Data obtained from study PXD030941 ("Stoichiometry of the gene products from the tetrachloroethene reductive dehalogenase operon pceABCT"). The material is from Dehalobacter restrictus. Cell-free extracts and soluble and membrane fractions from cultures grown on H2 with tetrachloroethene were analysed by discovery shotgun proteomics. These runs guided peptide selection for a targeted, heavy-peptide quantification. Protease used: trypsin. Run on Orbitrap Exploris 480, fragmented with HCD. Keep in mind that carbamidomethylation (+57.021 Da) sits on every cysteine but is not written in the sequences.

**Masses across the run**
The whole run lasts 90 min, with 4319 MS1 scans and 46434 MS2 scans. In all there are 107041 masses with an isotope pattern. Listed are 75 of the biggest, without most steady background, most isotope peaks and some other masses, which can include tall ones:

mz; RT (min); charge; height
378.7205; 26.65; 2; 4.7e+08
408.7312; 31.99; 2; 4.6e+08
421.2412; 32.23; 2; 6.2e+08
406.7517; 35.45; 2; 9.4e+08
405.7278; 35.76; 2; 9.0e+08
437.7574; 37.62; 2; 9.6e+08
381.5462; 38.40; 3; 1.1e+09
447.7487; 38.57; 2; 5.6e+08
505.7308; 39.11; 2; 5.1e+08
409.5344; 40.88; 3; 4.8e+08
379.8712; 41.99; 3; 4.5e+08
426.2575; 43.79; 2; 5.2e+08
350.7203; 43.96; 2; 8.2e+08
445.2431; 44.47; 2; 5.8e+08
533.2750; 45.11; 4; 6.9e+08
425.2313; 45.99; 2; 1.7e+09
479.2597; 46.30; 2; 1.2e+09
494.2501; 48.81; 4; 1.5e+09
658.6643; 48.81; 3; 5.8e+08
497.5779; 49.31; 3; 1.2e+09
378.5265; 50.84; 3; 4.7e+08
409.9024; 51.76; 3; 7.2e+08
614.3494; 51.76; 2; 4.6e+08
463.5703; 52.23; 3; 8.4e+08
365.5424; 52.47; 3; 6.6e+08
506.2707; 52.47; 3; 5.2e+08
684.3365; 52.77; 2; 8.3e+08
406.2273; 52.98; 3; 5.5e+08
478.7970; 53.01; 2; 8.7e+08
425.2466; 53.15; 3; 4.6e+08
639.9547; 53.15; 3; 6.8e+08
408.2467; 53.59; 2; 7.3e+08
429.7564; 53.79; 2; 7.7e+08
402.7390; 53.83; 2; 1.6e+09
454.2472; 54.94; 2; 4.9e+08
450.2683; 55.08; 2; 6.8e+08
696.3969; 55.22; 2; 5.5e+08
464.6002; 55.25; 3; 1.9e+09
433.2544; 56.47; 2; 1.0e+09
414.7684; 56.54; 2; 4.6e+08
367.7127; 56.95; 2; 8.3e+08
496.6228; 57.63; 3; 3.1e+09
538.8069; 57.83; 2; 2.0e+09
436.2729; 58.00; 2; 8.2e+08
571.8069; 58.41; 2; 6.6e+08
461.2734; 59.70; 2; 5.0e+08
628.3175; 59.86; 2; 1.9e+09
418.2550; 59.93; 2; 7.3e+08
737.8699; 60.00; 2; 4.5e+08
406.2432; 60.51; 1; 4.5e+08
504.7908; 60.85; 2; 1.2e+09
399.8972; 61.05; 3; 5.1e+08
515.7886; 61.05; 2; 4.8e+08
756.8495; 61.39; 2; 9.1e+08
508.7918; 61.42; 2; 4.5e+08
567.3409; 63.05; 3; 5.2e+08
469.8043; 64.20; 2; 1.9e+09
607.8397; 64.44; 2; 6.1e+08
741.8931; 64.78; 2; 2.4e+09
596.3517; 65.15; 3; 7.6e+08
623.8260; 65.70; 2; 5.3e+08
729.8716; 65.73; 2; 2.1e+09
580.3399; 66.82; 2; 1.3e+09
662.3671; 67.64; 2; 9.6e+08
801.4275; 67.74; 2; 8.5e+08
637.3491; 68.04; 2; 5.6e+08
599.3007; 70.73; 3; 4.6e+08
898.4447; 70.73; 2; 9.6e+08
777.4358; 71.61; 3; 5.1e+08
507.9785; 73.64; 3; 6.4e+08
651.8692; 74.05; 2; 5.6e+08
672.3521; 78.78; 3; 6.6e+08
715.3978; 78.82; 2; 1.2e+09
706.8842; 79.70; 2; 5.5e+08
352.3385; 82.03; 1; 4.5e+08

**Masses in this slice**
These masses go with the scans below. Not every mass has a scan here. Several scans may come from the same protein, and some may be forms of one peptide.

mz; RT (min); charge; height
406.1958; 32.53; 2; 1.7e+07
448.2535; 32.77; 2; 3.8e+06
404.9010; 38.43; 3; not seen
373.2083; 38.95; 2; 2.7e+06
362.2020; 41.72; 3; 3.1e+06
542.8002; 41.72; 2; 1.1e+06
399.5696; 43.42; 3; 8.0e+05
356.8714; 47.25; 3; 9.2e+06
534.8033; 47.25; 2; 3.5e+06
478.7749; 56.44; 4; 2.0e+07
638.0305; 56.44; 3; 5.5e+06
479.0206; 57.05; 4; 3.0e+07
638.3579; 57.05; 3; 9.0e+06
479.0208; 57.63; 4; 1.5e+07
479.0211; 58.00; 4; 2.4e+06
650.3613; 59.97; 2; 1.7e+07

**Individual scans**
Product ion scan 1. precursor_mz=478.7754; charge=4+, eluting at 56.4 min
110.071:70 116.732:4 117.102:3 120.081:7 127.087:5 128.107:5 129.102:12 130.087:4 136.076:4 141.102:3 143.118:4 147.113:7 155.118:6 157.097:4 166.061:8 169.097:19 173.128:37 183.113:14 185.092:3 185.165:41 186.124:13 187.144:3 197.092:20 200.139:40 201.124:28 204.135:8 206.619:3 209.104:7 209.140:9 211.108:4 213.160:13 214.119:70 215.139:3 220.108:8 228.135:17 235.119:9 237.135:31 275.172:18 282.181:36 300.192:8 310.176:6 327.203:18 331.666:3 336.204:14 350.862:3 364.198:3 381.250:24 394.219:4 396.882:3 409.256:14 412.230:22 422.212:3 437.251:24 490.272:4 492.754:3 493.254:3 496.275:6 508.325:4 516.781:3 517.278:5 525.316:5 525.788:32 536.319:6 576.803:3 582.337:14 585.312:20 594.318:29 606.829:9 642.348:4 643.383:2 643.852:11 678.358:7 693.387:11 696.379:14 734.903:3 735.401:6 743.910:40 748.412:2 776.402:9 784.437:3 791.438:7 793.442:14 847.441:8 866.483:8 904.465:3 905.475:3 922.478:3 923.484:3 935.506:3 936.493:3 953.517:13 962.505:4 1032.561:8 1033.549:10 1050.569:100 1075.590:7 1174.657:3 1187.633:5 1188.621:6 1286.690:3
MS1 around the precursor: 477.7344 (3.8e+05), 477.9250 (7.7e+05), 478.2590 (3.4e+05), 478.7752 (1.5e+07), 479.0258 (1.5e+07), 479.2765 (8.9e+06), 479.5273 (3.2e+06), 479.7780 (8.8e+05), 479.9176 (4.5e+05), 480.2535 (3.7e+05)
Peak assignments: y1 +K 147.113; y2 +G 204.135; y3 +A 275.172; y4 +H 412.230; y4(2+) 206.619; y5 +L 525.316; y6 +G 582.337; y7 +N 696.379; y9 +GL 866.483; y10 +S 953.517; y11 +P 1050.569; y11(2+) 525.788; y11(3+) 350.862; y12 +H 1187.633; y12(2+) 594.318; y13 +V 1286.690; y13(2+) 643.852; y14(2+) +V 693.387; y15(2+) +T 743.910; y15(3+) 496.275; y16(2+) +V 793.442; b2 +VN 214.119; b3 +L 327.203; y1-H2O 129.102; y1-NH3 130.087; y4-H2O 394.219; y10-H2O 935.506; y10-NH3 936.493; y11-H2O 1032.561; y11-NH3 1033.549; y11-H2O(2+) 516.781; y11-NH3(2+) 517.278; y12-H2O(2+) 585.312; y15-H2O(2+) 734.903; y15-NH3(2+) 735.401; y16-H2O(2+) 784.437; b2-NH3 197.092; b3-NH3 310.176; a2 186.124; internal-PS-CO 157.097; internal-VT-CO 173.128; internal-VT-H2O 183.113; internal-PS 185.092; internal-LV-CO 185.165; internal-NL-CO 200.139; internal-VT 201.124; internal-HA 209.104; internal-VH-CO 209.140; internal-LV 213.160; internal-NL 228.135; internal-HP 235.119; internal-VH 237.135; internal-VTV-H2O 282.181; internal-VTV 300.192; internal-VVH 336.204; internal-NGLH 422.212; internal-TVVH 437.251; H immonium 110.071
Sequence: VNLVTVVHPSGLNGLHAGK - 0.99
From: Alanine--tRNA ligase (alaS, A0A857DI90)

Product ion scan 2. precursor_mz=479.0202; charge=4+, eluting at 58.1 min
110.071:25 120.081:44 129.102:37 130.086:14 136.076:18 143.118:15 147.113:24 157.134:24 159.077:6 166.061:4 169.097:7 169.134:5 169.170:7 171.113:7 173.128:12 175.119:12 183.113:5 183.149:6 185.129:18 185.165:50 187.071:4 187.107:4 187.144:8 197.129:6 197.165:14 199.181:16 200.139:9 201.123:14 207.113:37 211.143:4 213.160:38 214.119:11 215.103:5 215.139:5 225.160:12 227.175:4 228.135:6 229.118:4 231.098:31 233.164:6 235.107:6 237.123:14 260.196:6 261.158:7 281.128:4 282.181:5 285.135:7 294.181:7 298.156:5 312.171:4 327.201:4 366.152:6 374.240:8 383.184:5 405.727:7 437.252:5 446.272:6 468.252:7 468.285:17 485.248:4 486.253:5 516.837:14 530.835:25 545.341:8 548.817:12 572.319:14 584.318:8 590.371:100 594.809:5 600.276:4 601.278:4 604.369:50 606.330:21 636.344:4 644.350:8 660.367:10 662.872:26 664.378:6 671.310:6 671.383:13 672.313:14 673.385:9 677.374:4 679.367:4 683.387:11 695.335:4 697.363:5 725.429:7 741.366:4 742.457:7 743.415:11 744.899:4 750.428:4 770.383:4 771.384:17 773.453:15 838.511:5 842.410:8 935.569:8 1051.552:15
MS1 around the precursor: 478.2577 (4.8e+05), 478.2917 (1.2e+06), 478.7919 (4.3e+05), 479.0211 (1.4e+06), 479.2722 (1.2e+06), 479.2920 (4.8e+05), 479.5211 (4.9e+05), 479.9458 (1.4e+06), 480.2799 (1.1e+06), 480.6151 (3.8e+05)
Against scan 1, this peptide measures about 0.98 Da heavier. Shared peaks include that scan's b2, b3 and y1. Moved by the same mass, divided by the ion's charge: that scan's y7 to 697.363, y11 to 1051.552, y12(2+) to 594.809, y13(2+) to 644.350.
Peak assignments: y1 +K 147.113; y7 697.363; y8(2+) +L 405.727; y11 +PSG 1051.552; y12(2+) +H 594.809; y13(2+) +V 644.350; b2 +VN 214.119; b3 +L 327.201; y1-H2O 129.102; y1-NH3 130.086; y2-NH3 187.107; H immonium 110.071
Sequence: VNLVTVVHPSGLN[Deamidated]GLHAGK - 0.60 or another sequence or form - 0.40
From: Alanine--tRNA ligase (alaS, A0A857DI90), if the peptide is right

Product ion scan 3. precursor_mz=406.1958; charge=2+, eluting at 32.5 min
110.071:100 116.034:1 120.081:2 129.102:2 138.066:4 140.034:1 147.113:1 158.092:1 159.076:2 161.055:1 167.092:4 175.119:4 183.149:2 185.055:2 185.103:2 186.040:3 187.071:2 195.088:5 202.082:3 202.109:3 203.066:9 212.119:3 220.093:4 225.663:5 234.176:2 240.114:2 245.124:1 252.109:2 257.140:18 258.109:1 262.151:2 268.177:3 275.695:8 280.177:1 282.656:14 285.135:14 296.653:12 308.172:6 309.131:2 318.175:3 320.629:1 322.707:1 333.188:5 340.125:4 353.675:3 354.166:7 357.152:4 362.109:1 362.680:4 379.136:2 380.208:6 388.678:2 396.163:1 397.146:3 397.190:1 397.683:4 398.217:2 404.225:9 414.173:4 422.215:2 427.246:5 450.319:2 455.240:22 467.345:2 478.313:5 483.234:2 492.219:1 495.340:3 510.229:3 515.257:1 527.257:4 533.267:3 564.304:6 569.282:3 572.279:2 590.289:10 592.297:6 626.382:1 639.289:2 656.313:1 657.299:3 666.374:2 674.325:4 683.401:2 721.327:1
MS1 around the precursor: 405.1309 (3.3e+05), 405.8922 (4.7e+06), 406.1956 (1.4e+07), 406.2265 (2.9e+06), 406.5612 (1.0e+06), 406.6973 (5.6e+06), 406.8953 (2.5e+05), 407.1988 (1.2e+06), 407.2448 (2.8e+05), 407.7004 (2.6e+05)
Peak assignments: y2 +NS 220.093; y3 +H 357.152; y4 +G 414.173; y5 +L 527.257; y6 +F 674.325; b2 +HF 285.135; b3 +L 398.217; b4 +G 455.240; b5 +H 592.297; b5(2+) 296.653; b6(2+) +N 353.675; y2-H2O 202.082; y2-NH3 203.066; y3-NH3 340.125; y4-H2O 396.163; y4-NH3 397.146; y5-NH3 510.229; y6-H2O 656.313; y6-NH3 657.299; b3-H2O 380.208; a2 257.140; a4 427.246; a5 564.304; prec-H2O(2+) 397.190; prec-NH3(2+) 397.683; internal-GH-CO 167.092; internal-GH 195.088; internal-HN 252.109; internal-LGH 308.172; internal-GHN 309.131; internal-LGHN 422.215; H immonium 110.071; F immonium 120.081
Sequence: HFLGHNS - 0.99
From: Alanine--tRNA ligase (alaS, A0A857DI90)
Apparently also in the isolation window: KRPLMGEAASR/3 at m/z 405.89, with y1 175.119; y2 262.151; y3 333.188; y4 404.225; b4 495.340; y5 533.267; y6 590.289; b5 626.382; b6 683.401; y7 721.327

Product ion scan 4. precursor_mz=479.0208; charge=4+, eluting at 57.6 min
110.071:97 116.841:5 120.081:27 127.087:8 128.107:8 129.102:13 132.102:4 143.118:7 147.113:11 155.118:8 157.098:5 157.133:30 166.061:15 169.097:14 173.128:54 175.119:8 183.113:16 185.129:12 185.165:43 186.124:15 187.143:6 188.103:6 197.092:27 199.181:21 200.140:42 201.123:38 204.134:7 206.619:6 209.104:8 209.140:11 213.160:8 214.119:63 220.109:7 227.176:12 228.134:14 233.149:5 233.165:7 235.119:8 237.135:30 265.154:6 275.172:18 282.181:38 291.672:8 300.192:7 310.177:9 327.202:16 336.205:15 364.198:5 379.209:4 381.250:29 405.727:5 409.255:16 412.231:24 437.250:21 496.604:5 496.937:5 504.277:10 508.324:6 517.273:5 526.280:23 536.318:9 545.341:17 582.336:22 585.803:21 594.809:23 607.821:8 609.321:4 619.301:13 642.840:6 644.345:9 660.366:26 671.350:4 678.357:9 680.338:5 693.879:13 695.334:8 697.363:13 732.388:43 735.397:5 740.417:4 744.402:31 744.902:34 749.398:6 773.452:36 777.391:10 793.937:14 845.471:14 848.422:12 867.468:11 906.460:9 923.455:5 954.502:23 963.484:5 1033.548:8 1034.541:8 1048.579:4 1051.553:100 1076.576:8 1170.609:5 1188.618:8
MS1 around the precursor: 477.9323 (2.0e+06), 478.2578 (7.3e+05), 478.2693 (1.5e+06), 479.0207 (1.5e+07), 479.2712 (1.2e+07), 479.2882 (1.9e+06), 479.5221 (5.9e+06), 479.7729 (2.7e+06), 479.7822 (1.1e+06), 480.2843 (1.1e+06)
Against scan 1, this peptide measures about 0.98 Da heavier. The peaks in common include that scan's b2, b3, y1, y2, y3, y4, y4(2+) and y6. Moved by the same mass, divided by the ion's charge: scan 1's y7 to 697.363, y9 to 867.468, y10 to 954.502, y11 to 1051.553, y11(2+) to 526.280.
Peak assignments: y1 +K 147.113; y2 +G 204.134; y3 +A 275.172; y4 +H 412.231; y4(2+) 206.619; y6 +GL 582.336; y6(2+) 291.672; y7 +N[Deamidated] 697.363; y8(2+) +L 405.727; y9 +G 867.468; y10 +S 954.502; y11 +P 1051.553; y11(2+) 526.280; y12 +H 1188.618; y12(2+) 594.809; y13(2+) +V 644.345; y14(2+) +V 693.879; y15(2+) +T 744.402; y15(3+) 496.604; y16(2+) +V 793.937; b2 +VN 214.119; b3 +L 327.202; y1-H2O 129.102; y7-NH3 680.338; y11-H2O 1033.548; y11-H2O(2+) 517.273; y12-H2O 1170.609; y12-H2O(2+) 585.803; y15-H2O(2+) 735.397; b2-NH3 197.092; b3-NH3 310.177; a2 186.124; internal-VT-CO 173.128; internal-VT-H2O 183.113; internal-LV-CO 185.165; internal-NL-CO 200.140; internal-VT 201.123; internal-HA 209.104; internal-VH-CO 209.140; internal-LV 213.160; internal-NL 228.134; internal-HP 235.119; internal-VH 237.135; internal-VTV-H2O 282.181; internal-VTV 300.192; internal-VVH 336.205; internal-GLHA 379.209; internal-TVVH 437.250; H immonium 110.071; y15(3+) isotope 496.937; y15(2+) isotope 744.902
Sequence: VNLVTVVHPSGLN[Deamidated]GLHAGK - 0.99
From: Alanine--tRNA ligase (alaS, A0A857DI90)

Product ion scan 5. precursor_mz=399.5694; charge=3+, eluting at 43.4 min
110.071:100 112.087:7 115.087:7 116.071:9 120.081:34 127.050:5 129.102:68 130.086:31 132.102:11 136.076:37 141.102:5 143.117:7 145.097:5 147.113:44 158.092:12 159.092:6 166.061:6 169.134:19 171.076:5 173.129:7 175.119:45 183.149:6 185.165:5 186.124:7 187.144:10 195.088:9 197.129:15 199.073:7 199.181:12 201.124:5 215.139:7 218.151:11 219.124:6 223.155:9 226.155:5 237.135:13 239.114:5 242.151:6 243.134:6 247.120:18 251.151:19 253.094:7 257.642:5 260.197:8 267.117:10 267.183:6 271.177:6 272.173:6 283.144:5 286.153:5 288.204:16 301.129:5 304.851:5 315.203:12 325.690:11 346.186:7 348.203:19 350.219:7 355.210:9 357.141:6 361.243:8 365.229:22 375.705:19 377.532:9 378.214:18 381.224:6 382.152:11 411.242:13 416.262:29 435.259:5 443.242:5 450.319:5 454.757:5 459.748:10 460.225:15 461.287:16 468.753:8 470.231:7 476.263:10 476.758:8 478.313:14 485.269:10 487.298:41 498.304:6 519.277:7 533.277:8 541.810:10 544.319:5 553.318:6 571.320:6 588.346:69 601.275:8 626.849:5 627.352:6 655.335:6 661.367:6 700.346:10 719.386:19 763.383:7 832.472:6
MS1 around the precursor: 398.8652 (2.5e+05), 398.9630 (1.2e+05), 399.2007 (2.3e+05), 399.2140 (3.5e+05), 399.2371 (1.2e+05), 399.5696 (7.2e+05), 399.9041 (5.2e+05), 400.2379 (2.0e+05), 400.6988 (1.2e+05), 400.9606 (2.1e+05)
Peak assignments: y1 +R 175.119; y2 +I 288.204; y3 +Q 416.262; y4 +A 487.298; y5 +T 588.346; y6 +M 719.386; y7 +L 832.472; y8(2+) +H 485.269; b3 +KVH 365.229; b4 +L 478.313; y1-NH3 158.092; y2-NH3 271.177; y5-NH3 571.320; y8-H2O(2+) 476.263; y8-NH3(2+) 476.758; b3-NH3 348.203; b4-NH3 461.287; a4 450.319; internal-VHL 350.219; H immonium 110.071; R-NH3 immonium 112.087
Sequence: KVHLMTAQIR - 0.99
From: Alanine--tRNA ligase (alaS, A0A857DI90)

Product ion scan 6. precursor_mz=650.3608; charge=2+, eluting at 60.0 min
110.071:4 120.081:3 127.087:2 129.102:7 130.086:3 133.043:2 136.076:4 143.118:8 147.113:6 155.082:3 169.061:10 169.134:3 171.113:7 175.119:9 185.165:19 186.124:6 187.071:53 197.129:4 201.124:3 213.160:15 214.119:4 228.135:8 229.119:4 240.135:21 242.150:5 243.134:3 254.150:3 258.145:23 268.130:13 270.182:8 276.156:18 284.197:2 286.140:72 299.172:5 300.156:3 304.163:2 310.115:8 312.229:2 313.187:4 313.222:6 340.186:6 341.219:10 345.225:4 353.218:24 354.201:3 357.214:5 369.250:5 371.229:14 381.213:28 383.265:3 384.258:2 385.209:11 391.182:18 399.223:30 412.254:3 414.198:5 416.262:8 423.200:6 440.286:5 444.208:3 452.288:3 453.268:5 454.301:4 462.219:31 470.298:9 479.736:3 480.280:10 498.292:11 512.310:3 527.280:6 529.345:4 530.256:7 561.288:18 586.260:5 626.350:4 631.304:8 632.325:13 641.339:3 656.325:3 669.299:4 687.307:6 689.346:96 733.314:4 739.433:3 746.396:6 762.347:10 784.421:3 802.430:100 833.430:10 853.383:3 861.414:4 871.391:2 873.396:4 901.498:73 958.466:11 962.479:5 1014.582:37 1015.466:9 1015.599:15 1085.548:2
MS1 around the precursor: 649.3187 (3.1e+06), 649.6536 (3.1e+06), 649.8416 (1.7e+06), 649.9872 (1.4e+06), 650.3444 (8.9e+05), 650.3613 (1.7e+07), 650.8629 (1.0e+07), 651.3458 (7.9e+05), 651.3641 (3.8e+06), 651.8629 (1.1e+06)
Peak assignments: y1 +K 147.113; y2 +E 276.156; y3 +D 391.182; y4 +A 462.219; y5 +V 561.288; y6 +A 632.325; y7 +G 689.346; y8 +L 802.430; y9 +V 901.498; y10 +I 1014.582; b2 +EG 187.071; b3 +V 286.140; b4 +I 399.223; b5 +V 498.292; b8 +LGA 739.433; y1-H2O 129.102; y1-NH3 130.086; y4-H2O 444.208; y8-H2O 784.421; b2-H2O 169.061; b3-H2O 268.130; b4-H2O 381.213; b5-H2O 480.280; a3 258.145; a4 371.229; a5 470.298; internal-LG-CO 143.118; internal-LG 171.113; internal-VI-CO 185.165; internal-VI 213.160; internal-GAV 228.135; internal-LGA 242.150; internal-GVI 270.182; internal-GAVA 299.172; internal-VIV 312.229; internal-VLGA 341.219; internal-GVIV 369.250; internal-IVLG 383.265
Sequence: EGVIVLGAVADEK - 0.99
From: Alanine--tRNA ligase (alaS, A0A857DI90)
Apparently also in the isolation window: DGHLYTPSLESGCLAGIR/3 at m/z 649.32, with y1 175.119; b3 310.115; y3 345.225; y4 416.262; b4 423.200; y5 529.345; b5 586.260; b6 687.307; y7 746.396; y8 833.430; b8 871.391; y9 962.479

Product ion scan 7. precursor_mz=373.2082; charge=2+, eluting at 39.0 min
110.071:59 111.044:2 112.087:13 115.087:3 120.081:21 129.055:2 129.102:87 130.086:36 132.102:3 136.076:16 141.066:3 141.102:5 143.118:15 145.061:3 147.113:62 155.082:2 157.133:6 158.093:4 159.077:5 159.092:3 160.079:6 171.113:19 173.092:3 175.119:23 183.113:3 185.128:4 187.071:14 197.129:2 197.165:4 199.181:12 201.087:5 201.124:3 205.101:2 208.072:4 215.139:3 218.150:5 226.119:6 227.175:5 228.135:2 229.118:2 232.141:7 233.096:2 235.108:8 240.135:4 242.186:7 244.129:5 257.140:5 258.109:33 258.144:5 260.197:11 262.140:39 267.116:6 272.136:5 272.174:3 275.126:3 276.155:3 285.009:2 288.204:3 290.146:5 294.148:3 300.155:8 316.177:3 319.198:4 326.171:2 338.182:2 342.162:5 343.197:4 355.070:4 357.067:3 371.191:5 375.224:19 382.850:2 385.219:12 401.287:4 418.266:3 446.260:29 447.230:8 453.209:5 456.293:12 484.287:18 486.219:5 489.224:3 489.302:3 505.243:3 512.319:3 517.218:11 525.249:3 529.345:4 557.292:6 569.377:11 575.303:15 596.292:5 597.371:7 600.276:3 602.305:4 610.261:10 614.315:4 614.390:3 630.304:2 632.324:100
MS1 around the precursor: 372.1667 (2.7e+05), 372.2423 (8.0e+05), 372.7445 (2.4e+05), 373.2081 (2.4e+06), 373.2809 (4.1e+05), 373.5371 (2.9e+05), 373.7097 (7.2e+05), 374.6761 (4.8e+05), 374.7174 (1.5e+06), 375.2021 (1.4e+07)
Peak assignments: y1 +K 147.113; y2 +D 262.140; y3 +L 375.224; y4 +A 446.260; y5 +E 575.303; y6 +G 632.324; b2 +LG 171.113; b3 +E 300.155; b4 +A 371.191; y1-H2O 129.102; y1-NH3 130.086; y2-H2O 244.129; y5-H2O 557.292; y6-H2O 614.315; a2 143.118; a4 343.197; internal-GEA 258.109
Sequence: LGEALDK - 0.99
From: Alanine--tRNA ligase (alaS, A0A857DI90)

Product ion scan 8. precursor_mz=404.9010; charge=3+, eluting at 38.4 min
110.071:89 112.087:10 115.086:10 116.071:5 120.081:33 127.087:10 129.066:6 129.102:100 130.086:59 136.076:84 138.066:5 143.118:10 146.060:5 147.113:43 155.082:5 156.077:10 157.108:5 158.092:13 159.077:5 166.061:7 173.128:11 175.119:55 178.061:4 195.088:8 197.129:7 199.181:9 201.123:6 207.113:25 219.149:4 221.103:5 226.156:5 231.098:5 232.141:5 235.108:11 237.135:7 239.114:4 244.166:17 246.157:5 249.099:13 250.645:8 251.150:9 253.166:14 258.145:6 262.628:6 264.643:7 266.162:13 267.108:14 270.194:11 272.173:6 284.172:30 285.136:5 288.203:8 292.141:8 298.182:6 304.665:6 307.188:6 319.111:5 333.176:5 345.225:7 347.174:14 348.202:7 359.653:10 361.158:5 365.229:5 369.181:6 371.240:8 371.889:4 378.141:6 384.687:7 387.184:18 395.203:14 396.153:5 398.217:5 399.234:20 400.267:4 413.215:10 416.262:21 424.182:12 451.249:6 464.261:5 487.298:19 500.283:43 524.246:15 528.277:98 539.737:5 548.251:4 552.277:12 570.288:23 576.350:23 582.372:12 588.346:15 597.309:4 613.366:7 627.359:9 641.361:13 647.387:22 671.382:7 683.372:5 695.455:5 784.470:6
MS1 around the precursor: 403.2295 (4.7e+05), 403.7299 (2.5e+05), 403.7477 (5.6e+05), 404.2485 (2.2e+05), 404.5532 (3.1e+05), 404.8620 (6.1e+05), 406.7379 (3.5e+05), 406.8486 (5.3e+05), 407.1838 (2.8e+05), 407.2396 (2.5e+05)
Against scan 5, the neutral mass is about 15.99 Da heavier. Shared peaks include scan 5's b3, y1, y2, y3, y4 and y5.
Peak assignments: y1 +R 175.119; y2 +I 288.203; y3 +Q 416.262; y4 +A 487.298; y5 +T 588.346; b3 +KVH 365.229; y1-H2O 157.108; y1-NH3 158.092; y2-H2O 270.194; y3-NH3 399.234; y6-CH4SO 671.382; y7-CH4SO 784.470; b3-NH3 348.202; b5-NH3(2+) 304.665; H immonium 110.071; R-NH3 immonium 112.087
Sequence: KVHLM[Oxidation]TAQIR - 0.99
From: Alanine--tRNA ligase (alaS, A0A857DI90)

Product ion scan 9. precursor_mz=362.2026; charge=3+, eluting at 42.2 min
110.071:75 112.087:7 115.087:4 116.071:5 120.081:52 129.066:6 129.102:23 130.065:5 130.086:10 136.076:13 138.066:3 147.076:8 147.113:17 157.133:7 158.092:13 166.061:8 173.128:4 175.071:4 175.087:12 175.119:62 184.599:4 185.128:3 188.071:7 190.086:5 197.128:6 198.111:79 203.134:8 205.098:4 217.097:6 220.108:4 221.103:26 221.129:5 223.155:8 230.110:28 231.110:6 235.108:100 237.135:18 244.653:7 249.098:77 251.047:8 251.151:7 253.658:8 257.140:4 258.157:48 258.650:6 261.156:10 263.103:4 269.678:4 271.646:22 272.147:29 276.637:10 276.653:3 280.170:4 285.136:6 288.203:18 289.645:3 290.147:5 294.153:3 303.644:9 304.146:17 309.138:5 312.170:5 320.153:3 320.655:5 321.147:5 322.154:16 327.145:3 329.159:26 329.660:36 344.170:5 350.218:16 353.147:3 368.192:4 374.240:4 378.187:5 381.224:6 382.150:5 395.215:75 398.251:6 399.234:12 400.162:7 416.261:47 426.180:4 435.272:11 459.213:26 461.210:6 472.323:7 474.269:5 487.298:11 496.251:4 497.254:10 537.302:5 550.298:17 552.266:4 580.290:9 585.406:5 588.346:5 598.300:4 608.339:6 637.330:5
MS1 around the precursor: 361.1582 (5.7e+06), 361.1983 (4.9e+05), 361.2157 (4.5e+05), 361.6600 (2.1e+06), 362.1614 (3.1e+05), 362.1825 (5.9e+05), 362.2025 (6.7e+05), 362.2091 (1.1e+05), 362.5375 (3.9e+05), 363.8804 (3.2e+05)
Compared with scan 8, the neutral mass is about 128.10 Da lighter. Recurring here: that scan's y1, y2, y3, y4 and y5. Shifted by that mass: scan 8's b3 to 237.135 (b2 here).
Peak assignments: y1 +R 175.119; y2 +I 288.203; y3 +Q 416.261; y4 +A 487.298; y5 +T 588.346; y6(2+) +M[Oxidation] 368.192; b2 +VH 237.135; b3 +L 350.218; b4 +M[Oxidation] 497.254; b5 +T 598.300; y1-NH3 158.092; y3-H2O 398.251; y3-NH3 399.234; b5-H2O 580.290; H immonium 110.071; R-NH3 immonium 112.087
Sequence: VHLM[Oxidation]TAQIR - 0.99
From: Alanine--tRNA ligase (alaS, A0A857DI90)

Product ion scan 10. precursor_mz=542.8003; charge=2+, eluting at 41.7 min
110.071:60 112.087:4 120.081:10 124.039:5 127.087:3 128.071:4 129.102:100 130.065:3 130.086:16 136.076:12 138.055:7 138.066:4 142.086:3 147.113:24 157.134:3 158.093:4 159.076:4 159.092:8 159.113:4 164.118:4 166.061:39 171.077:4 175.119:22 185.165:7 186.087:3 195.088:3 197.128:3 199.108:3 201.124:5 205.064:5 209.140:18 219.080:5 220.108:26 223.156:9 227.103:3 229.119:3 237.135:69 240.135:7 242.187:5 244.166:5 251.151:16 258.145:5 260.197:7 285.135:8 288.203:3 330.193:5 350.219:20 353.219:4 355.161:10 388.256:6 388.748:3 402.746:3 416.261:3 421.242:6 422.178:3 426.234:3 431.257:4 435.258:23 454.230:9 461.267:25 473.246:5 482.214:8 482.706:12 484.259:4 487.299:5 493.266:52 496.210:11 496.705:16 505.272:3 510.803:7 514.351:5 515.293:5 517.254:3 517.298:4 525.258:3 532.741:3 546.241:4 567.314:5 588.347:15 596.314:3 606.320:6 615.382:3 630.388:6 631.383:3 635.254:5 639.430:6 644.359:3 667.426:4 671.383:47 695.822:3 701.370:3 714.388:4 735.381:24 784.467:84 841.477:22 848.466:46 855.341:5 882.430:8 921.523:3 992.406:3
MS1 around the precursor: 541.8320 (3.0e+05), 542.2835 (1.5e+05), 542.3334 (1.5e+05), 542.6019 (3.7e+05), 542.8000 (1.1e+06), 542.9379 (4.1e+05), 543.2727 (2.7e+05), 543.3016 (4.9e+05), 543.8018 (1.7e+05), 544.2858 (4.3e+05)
The same neutral mass as scan 9, in a different charge state and at about the same time. Shared peaks include scan 9's b2, b3, y1, y2, y3, y4 and y5.
Peak assignments: y1 +R 175.119; y2 +I 288.203; y3 +Q 416.261; y4 +A 487.299; y5 +T 588.347; y6 +M[Oxidation] 735.381; y7 +L 848.466; y8(2+) +H 493.266; b2 +VH 237.135; b3 +L 350.219; y1-NH3 158.093; y6-CH4SO 671.383; y7-CH4SO 784.467; y8-CH4SO 921.523; y8-CH4SO(2+) 461.267; y8-H2O(2+) 484.259; a2 209.140; prec-CH4SO(2+) 510.803; H immonium 110.071; R-NH3 immonium 112.087
Sequence: VHLM[Oxidation]TAQIR - 0.99
From: Alanine--tRNA ligase (alaS, A0A857DI90)

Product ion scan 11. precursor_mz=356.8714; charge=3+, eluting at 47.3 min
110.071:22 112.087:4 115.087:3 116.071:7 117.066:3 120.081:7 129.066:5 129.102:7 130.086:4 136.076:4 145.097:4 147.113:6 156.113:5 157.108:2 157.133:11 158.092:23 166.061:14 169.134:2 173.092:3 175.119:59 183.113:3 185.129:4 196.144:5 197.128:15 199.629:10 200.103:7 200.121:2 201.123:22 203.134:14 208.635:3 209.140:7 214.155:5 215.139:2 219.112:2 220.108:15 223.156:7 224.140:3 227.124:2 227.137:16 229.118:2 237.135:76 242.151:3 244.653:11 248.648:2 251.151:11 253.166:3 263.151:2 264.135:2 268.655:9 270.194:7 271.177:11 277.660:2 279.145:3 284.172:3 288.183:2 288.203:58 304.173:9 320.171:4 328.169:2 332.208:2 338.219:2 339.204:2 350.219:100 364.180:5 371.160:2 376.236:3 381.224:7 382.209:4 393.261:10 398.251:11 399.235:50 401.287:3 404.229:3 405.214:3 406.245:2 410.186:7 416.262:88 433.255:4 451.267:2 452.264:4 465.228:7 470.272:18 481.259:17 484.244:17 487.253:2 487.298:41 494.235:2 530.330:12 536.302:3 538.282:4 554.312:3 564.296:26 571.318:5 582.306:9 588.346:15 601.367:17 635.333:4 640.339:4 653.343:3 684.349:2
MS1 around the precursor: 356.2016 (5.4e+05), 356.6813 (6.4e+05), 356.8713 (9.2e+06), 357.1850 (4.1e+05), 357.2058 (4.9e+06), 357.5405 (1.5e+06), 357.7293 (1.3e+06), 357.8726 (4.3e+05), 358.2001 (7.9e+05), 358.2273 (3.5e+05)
Against scan 9, this peptide measures about 15.99 Da lighter. Shared peaks include scan 9's b2, b3, y1, y2, y3, y4 and y5. Moved by the same mass: that scan's b4 to 481.259, b5 to 582.306.
Peak assignments: y1 +R 175.119; y2 +I 288.203; y3 +Q 416.262; y3(2+) 208.635; y4 +A 487.298; y5 +T 588.346; b2 +VH 237.135; b3 +L 350.219; b4 +M 481.259; b5 +T 582.306; b6 +A 653.343; y1-H2O 157.108; y1-NH3 158.092; y2-H2O 270.194; y2-NH3 271.177; y3-H2O 398.251; y3-NH3 399.235; y3-NH3(2+) 200.121; y4-NH3 470.272; y5-NH3 571.318; b3-H2O 332.208; b5-H2O 564.296; b6-H2O 635.333; a2 209.140; a5 554.312; internal-TA-CO 145.097; internal-TA 173.092; internal-AQ 200.103; internal-QI-CO 214.155; internal-HL-CO 223.156; internal-QI 242.151; internal-HL 251.151; H immonium 110.071; R-NH3 immonium 112.087
Sequence: VHLMTAQIR - 0.99
From: Alanine--tRNA ligase (alaS, A0A857DI90)

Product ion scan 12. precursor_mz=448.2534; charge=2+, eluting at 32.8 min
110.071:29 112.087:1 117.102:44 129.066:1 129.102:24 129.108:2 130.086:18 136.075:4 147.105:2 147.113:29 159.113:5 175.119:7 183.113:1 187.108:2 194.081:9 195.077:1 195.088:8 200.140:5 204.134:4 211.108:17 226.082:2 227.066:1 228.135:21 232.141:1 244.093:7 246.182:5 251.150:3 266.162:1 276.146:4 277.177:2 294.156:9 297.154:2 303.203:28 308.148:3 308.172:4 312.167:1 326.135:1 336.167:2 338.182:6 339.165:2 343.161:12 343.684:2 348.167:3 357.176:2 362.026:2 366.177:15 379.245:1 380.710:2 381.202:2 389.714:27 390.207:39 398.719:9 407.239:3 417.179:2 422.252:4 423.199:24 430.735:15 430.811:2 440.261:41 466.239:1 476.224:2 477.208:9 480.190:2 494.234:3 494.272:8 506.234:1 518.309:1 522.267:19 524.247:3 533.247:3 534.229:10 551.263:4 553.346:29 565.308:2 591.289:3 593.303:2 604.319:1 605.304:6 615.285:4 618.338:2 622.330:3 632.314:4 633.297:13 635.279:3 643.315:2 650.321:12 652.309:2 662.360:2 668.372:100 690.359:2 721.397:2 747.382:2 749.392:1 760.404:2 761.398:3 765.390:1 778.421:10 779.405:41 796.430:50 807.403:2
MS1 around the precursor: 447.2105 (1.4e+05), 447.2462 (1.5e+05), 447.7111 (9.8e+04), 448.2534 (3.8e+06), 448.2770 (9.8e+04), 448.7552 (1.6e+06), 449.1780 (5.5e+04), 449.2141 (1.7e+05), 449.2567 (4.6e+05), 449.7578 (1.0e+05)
Peak assignments: y1 +K 147.113; y2 +V 246.182; y3 +G 303.203; y4 +H 440.261; y5 +I 553.346; y5(2+) 277.177; y6 +D 668.372; y7 +Q 796.430; y7(2+) 398.719; b2 +VQ 228.135; b3 +D 343.161; b5 +IH 593.303; b5(2+) 297.154; b6 +G 650.321; b7 +V 749.392; y1-H2O 129.102; y1-NH3 130.086; y4-H2O 422.252; y7-H2O 778.421; y7-NH3 779.405; y7-H2O(2+) 389.714; y7-NH3(2+) 390.207; b2-NH3 211.108; b3-NH3 326.135; b6-H2O 632.314; b6-NH3 633.297; a2 200.140; a5 565.308; a6 622.330; a7 721.397; internal-HG 195.088; internal-QD 244.093; internal-IH 251.150; internal-HGV 294.156; internal-IHG 308.172; internal-QDI 357.176; internal-DIH 366.177; internal-IHGV 407.239; internal-DIHG 423.199; internal-QDIH 494.234; H immonium 110.071
Sequence: VQDIHGVK - 0.99
From: Alanine--tRNA ligase (alaS, A0A857DI90)

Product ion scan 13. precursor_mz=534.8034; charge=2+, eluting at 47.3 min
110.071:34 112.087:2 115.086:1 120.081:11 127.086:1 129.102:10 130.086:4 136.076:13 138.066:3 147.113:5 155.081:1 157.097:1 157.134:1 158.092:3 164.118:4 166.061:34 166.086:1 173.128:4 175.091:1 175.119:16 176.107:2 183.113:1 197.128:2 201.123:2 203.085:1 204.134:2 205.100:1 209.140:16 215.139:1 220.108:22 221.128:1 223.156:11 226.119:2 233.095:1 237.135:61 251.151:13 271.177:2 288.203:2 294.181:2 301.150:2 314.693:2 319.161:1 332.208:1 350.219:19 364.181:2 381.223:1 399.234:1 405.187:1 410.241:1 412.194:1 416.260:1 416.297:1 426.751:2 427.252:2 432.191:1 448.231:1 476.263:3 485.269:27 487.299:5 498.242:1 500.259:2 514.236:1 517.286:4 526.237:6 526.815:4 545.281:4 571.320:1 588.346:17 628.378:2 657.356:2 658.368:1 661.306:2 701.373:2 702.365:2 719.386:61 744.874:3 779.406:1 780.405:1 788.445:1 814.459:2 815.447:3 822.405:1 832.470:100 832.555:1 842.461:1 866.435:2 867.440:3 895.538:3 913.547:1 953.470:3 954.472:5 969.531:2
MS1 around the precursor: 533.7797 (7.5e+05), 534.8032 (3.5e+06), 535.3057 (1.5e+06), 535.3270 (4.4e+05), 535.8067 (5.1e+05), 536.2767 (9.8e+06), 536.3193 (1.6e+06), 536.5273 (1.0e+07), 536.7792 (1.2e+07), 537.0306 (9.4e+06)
The same neutral mass as scan 11, at another charge and at about the same time. Shared peaks include that scan's b2, b3, y1, y2, y3, y4 and y5.
Peak assignments: y1 +R 175.119; y2 +I 288.203; y3 +Q 416.260; y4 +A 487.299; y5 +T 588.346; y6 +M 719.386; y7 +L 832.470; y8 +H 969.531; y8(2+) 485.269; b2 +VH 237.135; b3 +L 350.219; y1-NH3 158.092; y2-NH3 271.177; y3-NH3 399.234; y5-NH3 571.320; y6-H2O 701.373; y6-NH3 702.365; y7-H2O 814.459; y7-NH3 815.447; y8-H2O(2+) 476.263; b3-H2O 332.208; a2 209.140; internal-MT-CO 205.100; internal-HL-CO 223.156; internal-MT 233.095; internal-HL 251.151; internal-TAQ 301.150; internal-MTAQ 432.191; H immonium 110.071; R-NH3 immonium 112.087
Sequence: VHLMTAQIR - 0.99
From: Alanine--tRNA ligase (alaS, A0A857DI90)

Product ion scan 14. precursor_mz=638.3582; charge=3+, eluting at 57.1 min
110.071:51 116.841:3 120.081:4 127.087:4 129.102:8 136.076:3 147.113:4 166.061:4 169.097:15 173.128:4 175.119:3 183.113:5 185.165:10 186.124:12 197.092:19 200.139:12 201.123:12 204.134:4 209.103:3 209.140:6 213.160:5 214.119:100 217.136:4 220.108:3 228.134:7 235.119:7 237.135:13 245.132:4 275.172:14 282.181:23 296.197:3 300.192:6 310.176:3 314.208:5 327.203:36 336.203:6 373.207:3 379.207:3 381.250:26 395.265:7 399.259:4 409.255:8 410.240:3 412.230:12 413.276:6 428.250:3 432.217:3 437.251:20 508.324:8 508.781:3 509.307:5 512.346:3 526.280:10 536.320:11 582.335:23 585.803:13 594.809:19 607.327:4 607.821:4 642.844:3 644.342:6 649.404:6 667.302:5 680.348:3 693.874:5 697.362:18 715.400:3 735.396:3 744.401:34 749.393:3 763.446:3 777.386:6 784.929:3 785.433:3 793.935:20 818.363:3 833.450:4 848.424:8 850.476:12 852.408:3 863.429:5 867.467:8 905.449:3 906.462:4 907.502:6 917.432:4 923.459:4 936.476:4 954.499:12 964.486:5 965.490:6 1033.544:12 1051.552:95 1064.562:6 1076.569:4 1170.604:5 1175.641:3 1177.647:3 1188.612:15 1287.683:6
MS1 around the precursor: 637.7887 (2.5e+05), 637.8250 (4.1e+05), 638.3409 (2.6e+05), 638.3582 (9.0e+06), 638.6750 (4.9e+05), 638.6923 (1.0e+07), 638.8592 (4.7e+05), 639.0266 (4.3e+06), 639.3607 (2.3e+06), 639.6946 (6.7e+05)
The same neutral mass as scan 4, in a different charge state. Recurring here: scan 4's y11, y11(2+), y12, y12(2+), y13(2+), y14(2+), y15(2+) and y16(2+).
Peak assignments: y1 +K 147.113; y2 +G 204.134; y3 +A 275.172; y4 +H 412.230; y6 +GL 582.335; y7 +N[Deamidated] 697.362; y9 +GL 867.467; y10 +S 954.499; y11 +P 1051.552; y11(2+) 526.280; y12 +H 1188.612; y12(2+) 594.809; y13 +V 1287.683; y13(2+) 644.342; y14(2+) +V 693.874; y15(2+) +T 744.401; y16(2+) +V 793.935; y17(2+) +L 850.476; y18(2+) +N 907.502; b2 +VN 214.119; b3 +L 327.203; y1-H2O 129.102; y11-H2O 1033.544; y12-H2O 1170.604; y12-H2O(2+) 585.803; y15-H2O(2+) 735.396; y16-H2O(2+) 784.929; b2-NH3 197.092; b3-NH3 310.176; b5-H2O 509.307; a2 186.124; internal-VT-CO 173.128; internal-VT-H2O 183.113; internal-LV-CO 185.165; internal-NL-CO 200.139; internal-VT 201.123; internal-HA 209.103; internal-VH-CO 209.140; internal-LV 213.160; internal-NL 228.134; internal-HP 235.119; internal-VH 237.135; internal-VTV-H2O 282.181; internal-LVT-H2O 296.197; internal-VTV 300.192; internal-LVT 314.208; internal-VVH 336.203; internal-GLHA 379.207; internal-VTVV 399.259; internal-LVTV 413.276; internal-NLVT 428.250; internal-TVVH 437.251; H immonium 110.071; y16-H2O(2+) isotope 785.433
Sequence: VNLVTVVHPSGLN[Deamidated]GLHAGK - 0.99
From: Alanine--tRNA ligase (alaS, A0A857DI90)

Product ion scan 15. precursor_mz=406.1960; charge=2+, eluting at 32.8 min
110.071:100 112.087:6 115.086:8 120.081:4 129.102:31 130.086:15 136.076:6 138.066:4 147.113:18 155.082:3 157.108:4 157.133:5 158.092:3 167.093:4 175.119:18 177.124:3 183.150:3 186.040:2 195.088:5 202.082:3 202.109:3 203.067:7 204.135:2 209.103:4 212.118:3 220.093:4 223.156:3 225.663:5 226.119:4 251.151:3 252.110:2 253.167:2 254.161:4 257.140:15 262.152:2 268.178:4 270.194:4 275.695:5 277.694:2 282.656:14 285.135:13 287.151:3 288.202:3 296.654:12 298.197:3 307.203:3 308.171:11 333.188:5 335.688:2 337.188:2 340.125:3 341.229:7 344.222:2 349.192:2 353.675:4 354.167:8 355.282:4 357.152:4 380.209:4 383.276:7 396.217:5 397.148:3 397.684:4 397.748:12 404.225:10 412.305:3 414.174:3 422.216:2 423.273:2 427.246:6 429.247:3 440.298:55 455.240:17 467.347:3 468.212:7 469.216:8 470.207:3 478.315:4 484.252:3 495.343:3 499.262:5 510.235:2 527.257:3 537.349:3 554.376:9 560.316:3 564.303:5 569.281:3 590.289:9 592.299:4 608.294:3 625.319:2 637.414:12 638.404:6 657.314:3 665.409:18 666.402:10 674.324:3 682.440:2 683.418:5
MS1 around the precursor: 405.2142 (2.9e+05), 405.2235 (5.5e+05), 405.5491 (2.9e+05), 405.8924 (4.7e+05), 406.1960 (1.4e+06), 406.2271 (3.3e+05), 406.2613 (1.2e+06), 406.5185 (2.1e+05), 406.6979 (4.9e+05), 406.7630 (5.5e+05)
The same precursor as scan 3 and at about the same time. Shared peaks include scan 3's b5, b5(2+), b6(2+), y2, y3, y4, y5 and y6.
Peak assignments: y2 +NS 220.093; y3 +H 357.152; y4 +G 414.174; y5 +L 527.257; y6 +F 674.324; b2 +HF 285.135; b4 +LG 455.240; b5 +H 592.299; b5(2+) 296.654; b6(2+) +N 353.675; y2-H2O 202.082; y2-NH3 203.067; y3-NH3 340.125; y4-NH3 397.148; y5-NH3 510.235; b3-H2O 380.209; a2 257.140; a4 427.246; a5 564.303; prec-NH3(2+) 397.684; internal-LGH 308.171; internal-LGHN 422.216; H immonium 110.071; F immonium 120.081
Sequence: HFLGHNS - 0.99
From: Alanine--tRNA ligase (alaS, A0A857DI90)
Apparently also in the isolation window: RILGPQK/2 at m/z 406.26, with y1 147.113; b2 270.194; b3 383.276; y4 429.247; b4 440.298; b5 537.349; b6 665.409

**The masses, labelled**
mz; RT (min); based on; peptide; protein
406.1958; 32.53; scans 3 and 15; HFLGHNS; alaS
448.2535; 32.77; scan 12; VQDIHGVK; alaS
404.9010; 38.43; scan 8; KVHLM[Oxidation]TAQIR; alaS
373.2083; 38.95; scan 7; LGEALDK; alaS
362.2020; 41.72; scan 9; VHLM[Oxidation]TAQIR; alaS
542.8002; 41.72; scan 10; VHLM[Oxidation]TAQIR; alaS
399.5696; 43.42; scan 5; KVHLMTAQIR; alaS
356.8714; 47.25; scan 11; VHLMTAQIR; alaS
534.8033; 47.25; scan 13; VHLMTAQIR; alaS
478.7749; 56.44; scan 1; VNLVTVVHPSGLNGLHAGK; alaS
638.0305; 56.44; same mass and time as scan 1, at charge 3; VNLVTVVHPSGLNGLHAGK; alaS
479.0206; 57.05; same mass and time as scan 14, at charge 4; VNLVTVVHPSGLN[Deamidated]GLHAGK; alaS
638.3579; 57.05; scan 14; VNLVTVVHPSGLN[Deamidated]GLHAGK; alaS
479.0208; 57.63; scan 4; VNLVTVVHPSGLN[Deamidated]GLHAGK; alaS
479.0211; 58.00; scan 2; VNLVTVVHPSGLN[Deamidated]GLHAGK (uncertain); alaS, if the peptide is right
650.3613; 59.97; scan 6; EGVIVLGAVADEK; alaS

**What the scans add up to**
- Scans 1, 3, 4, 5, 6, 7, 8, 9, 10, 11, 12, 13, 14 and 15: 7 peptides of Alanine--tRNA ligase (alaS, A0A857DI90). These scans cover residues 729-738, 763-770, 797-828, 858-864 and 871-877 of its 877 residues. Scan 2 may belong here too.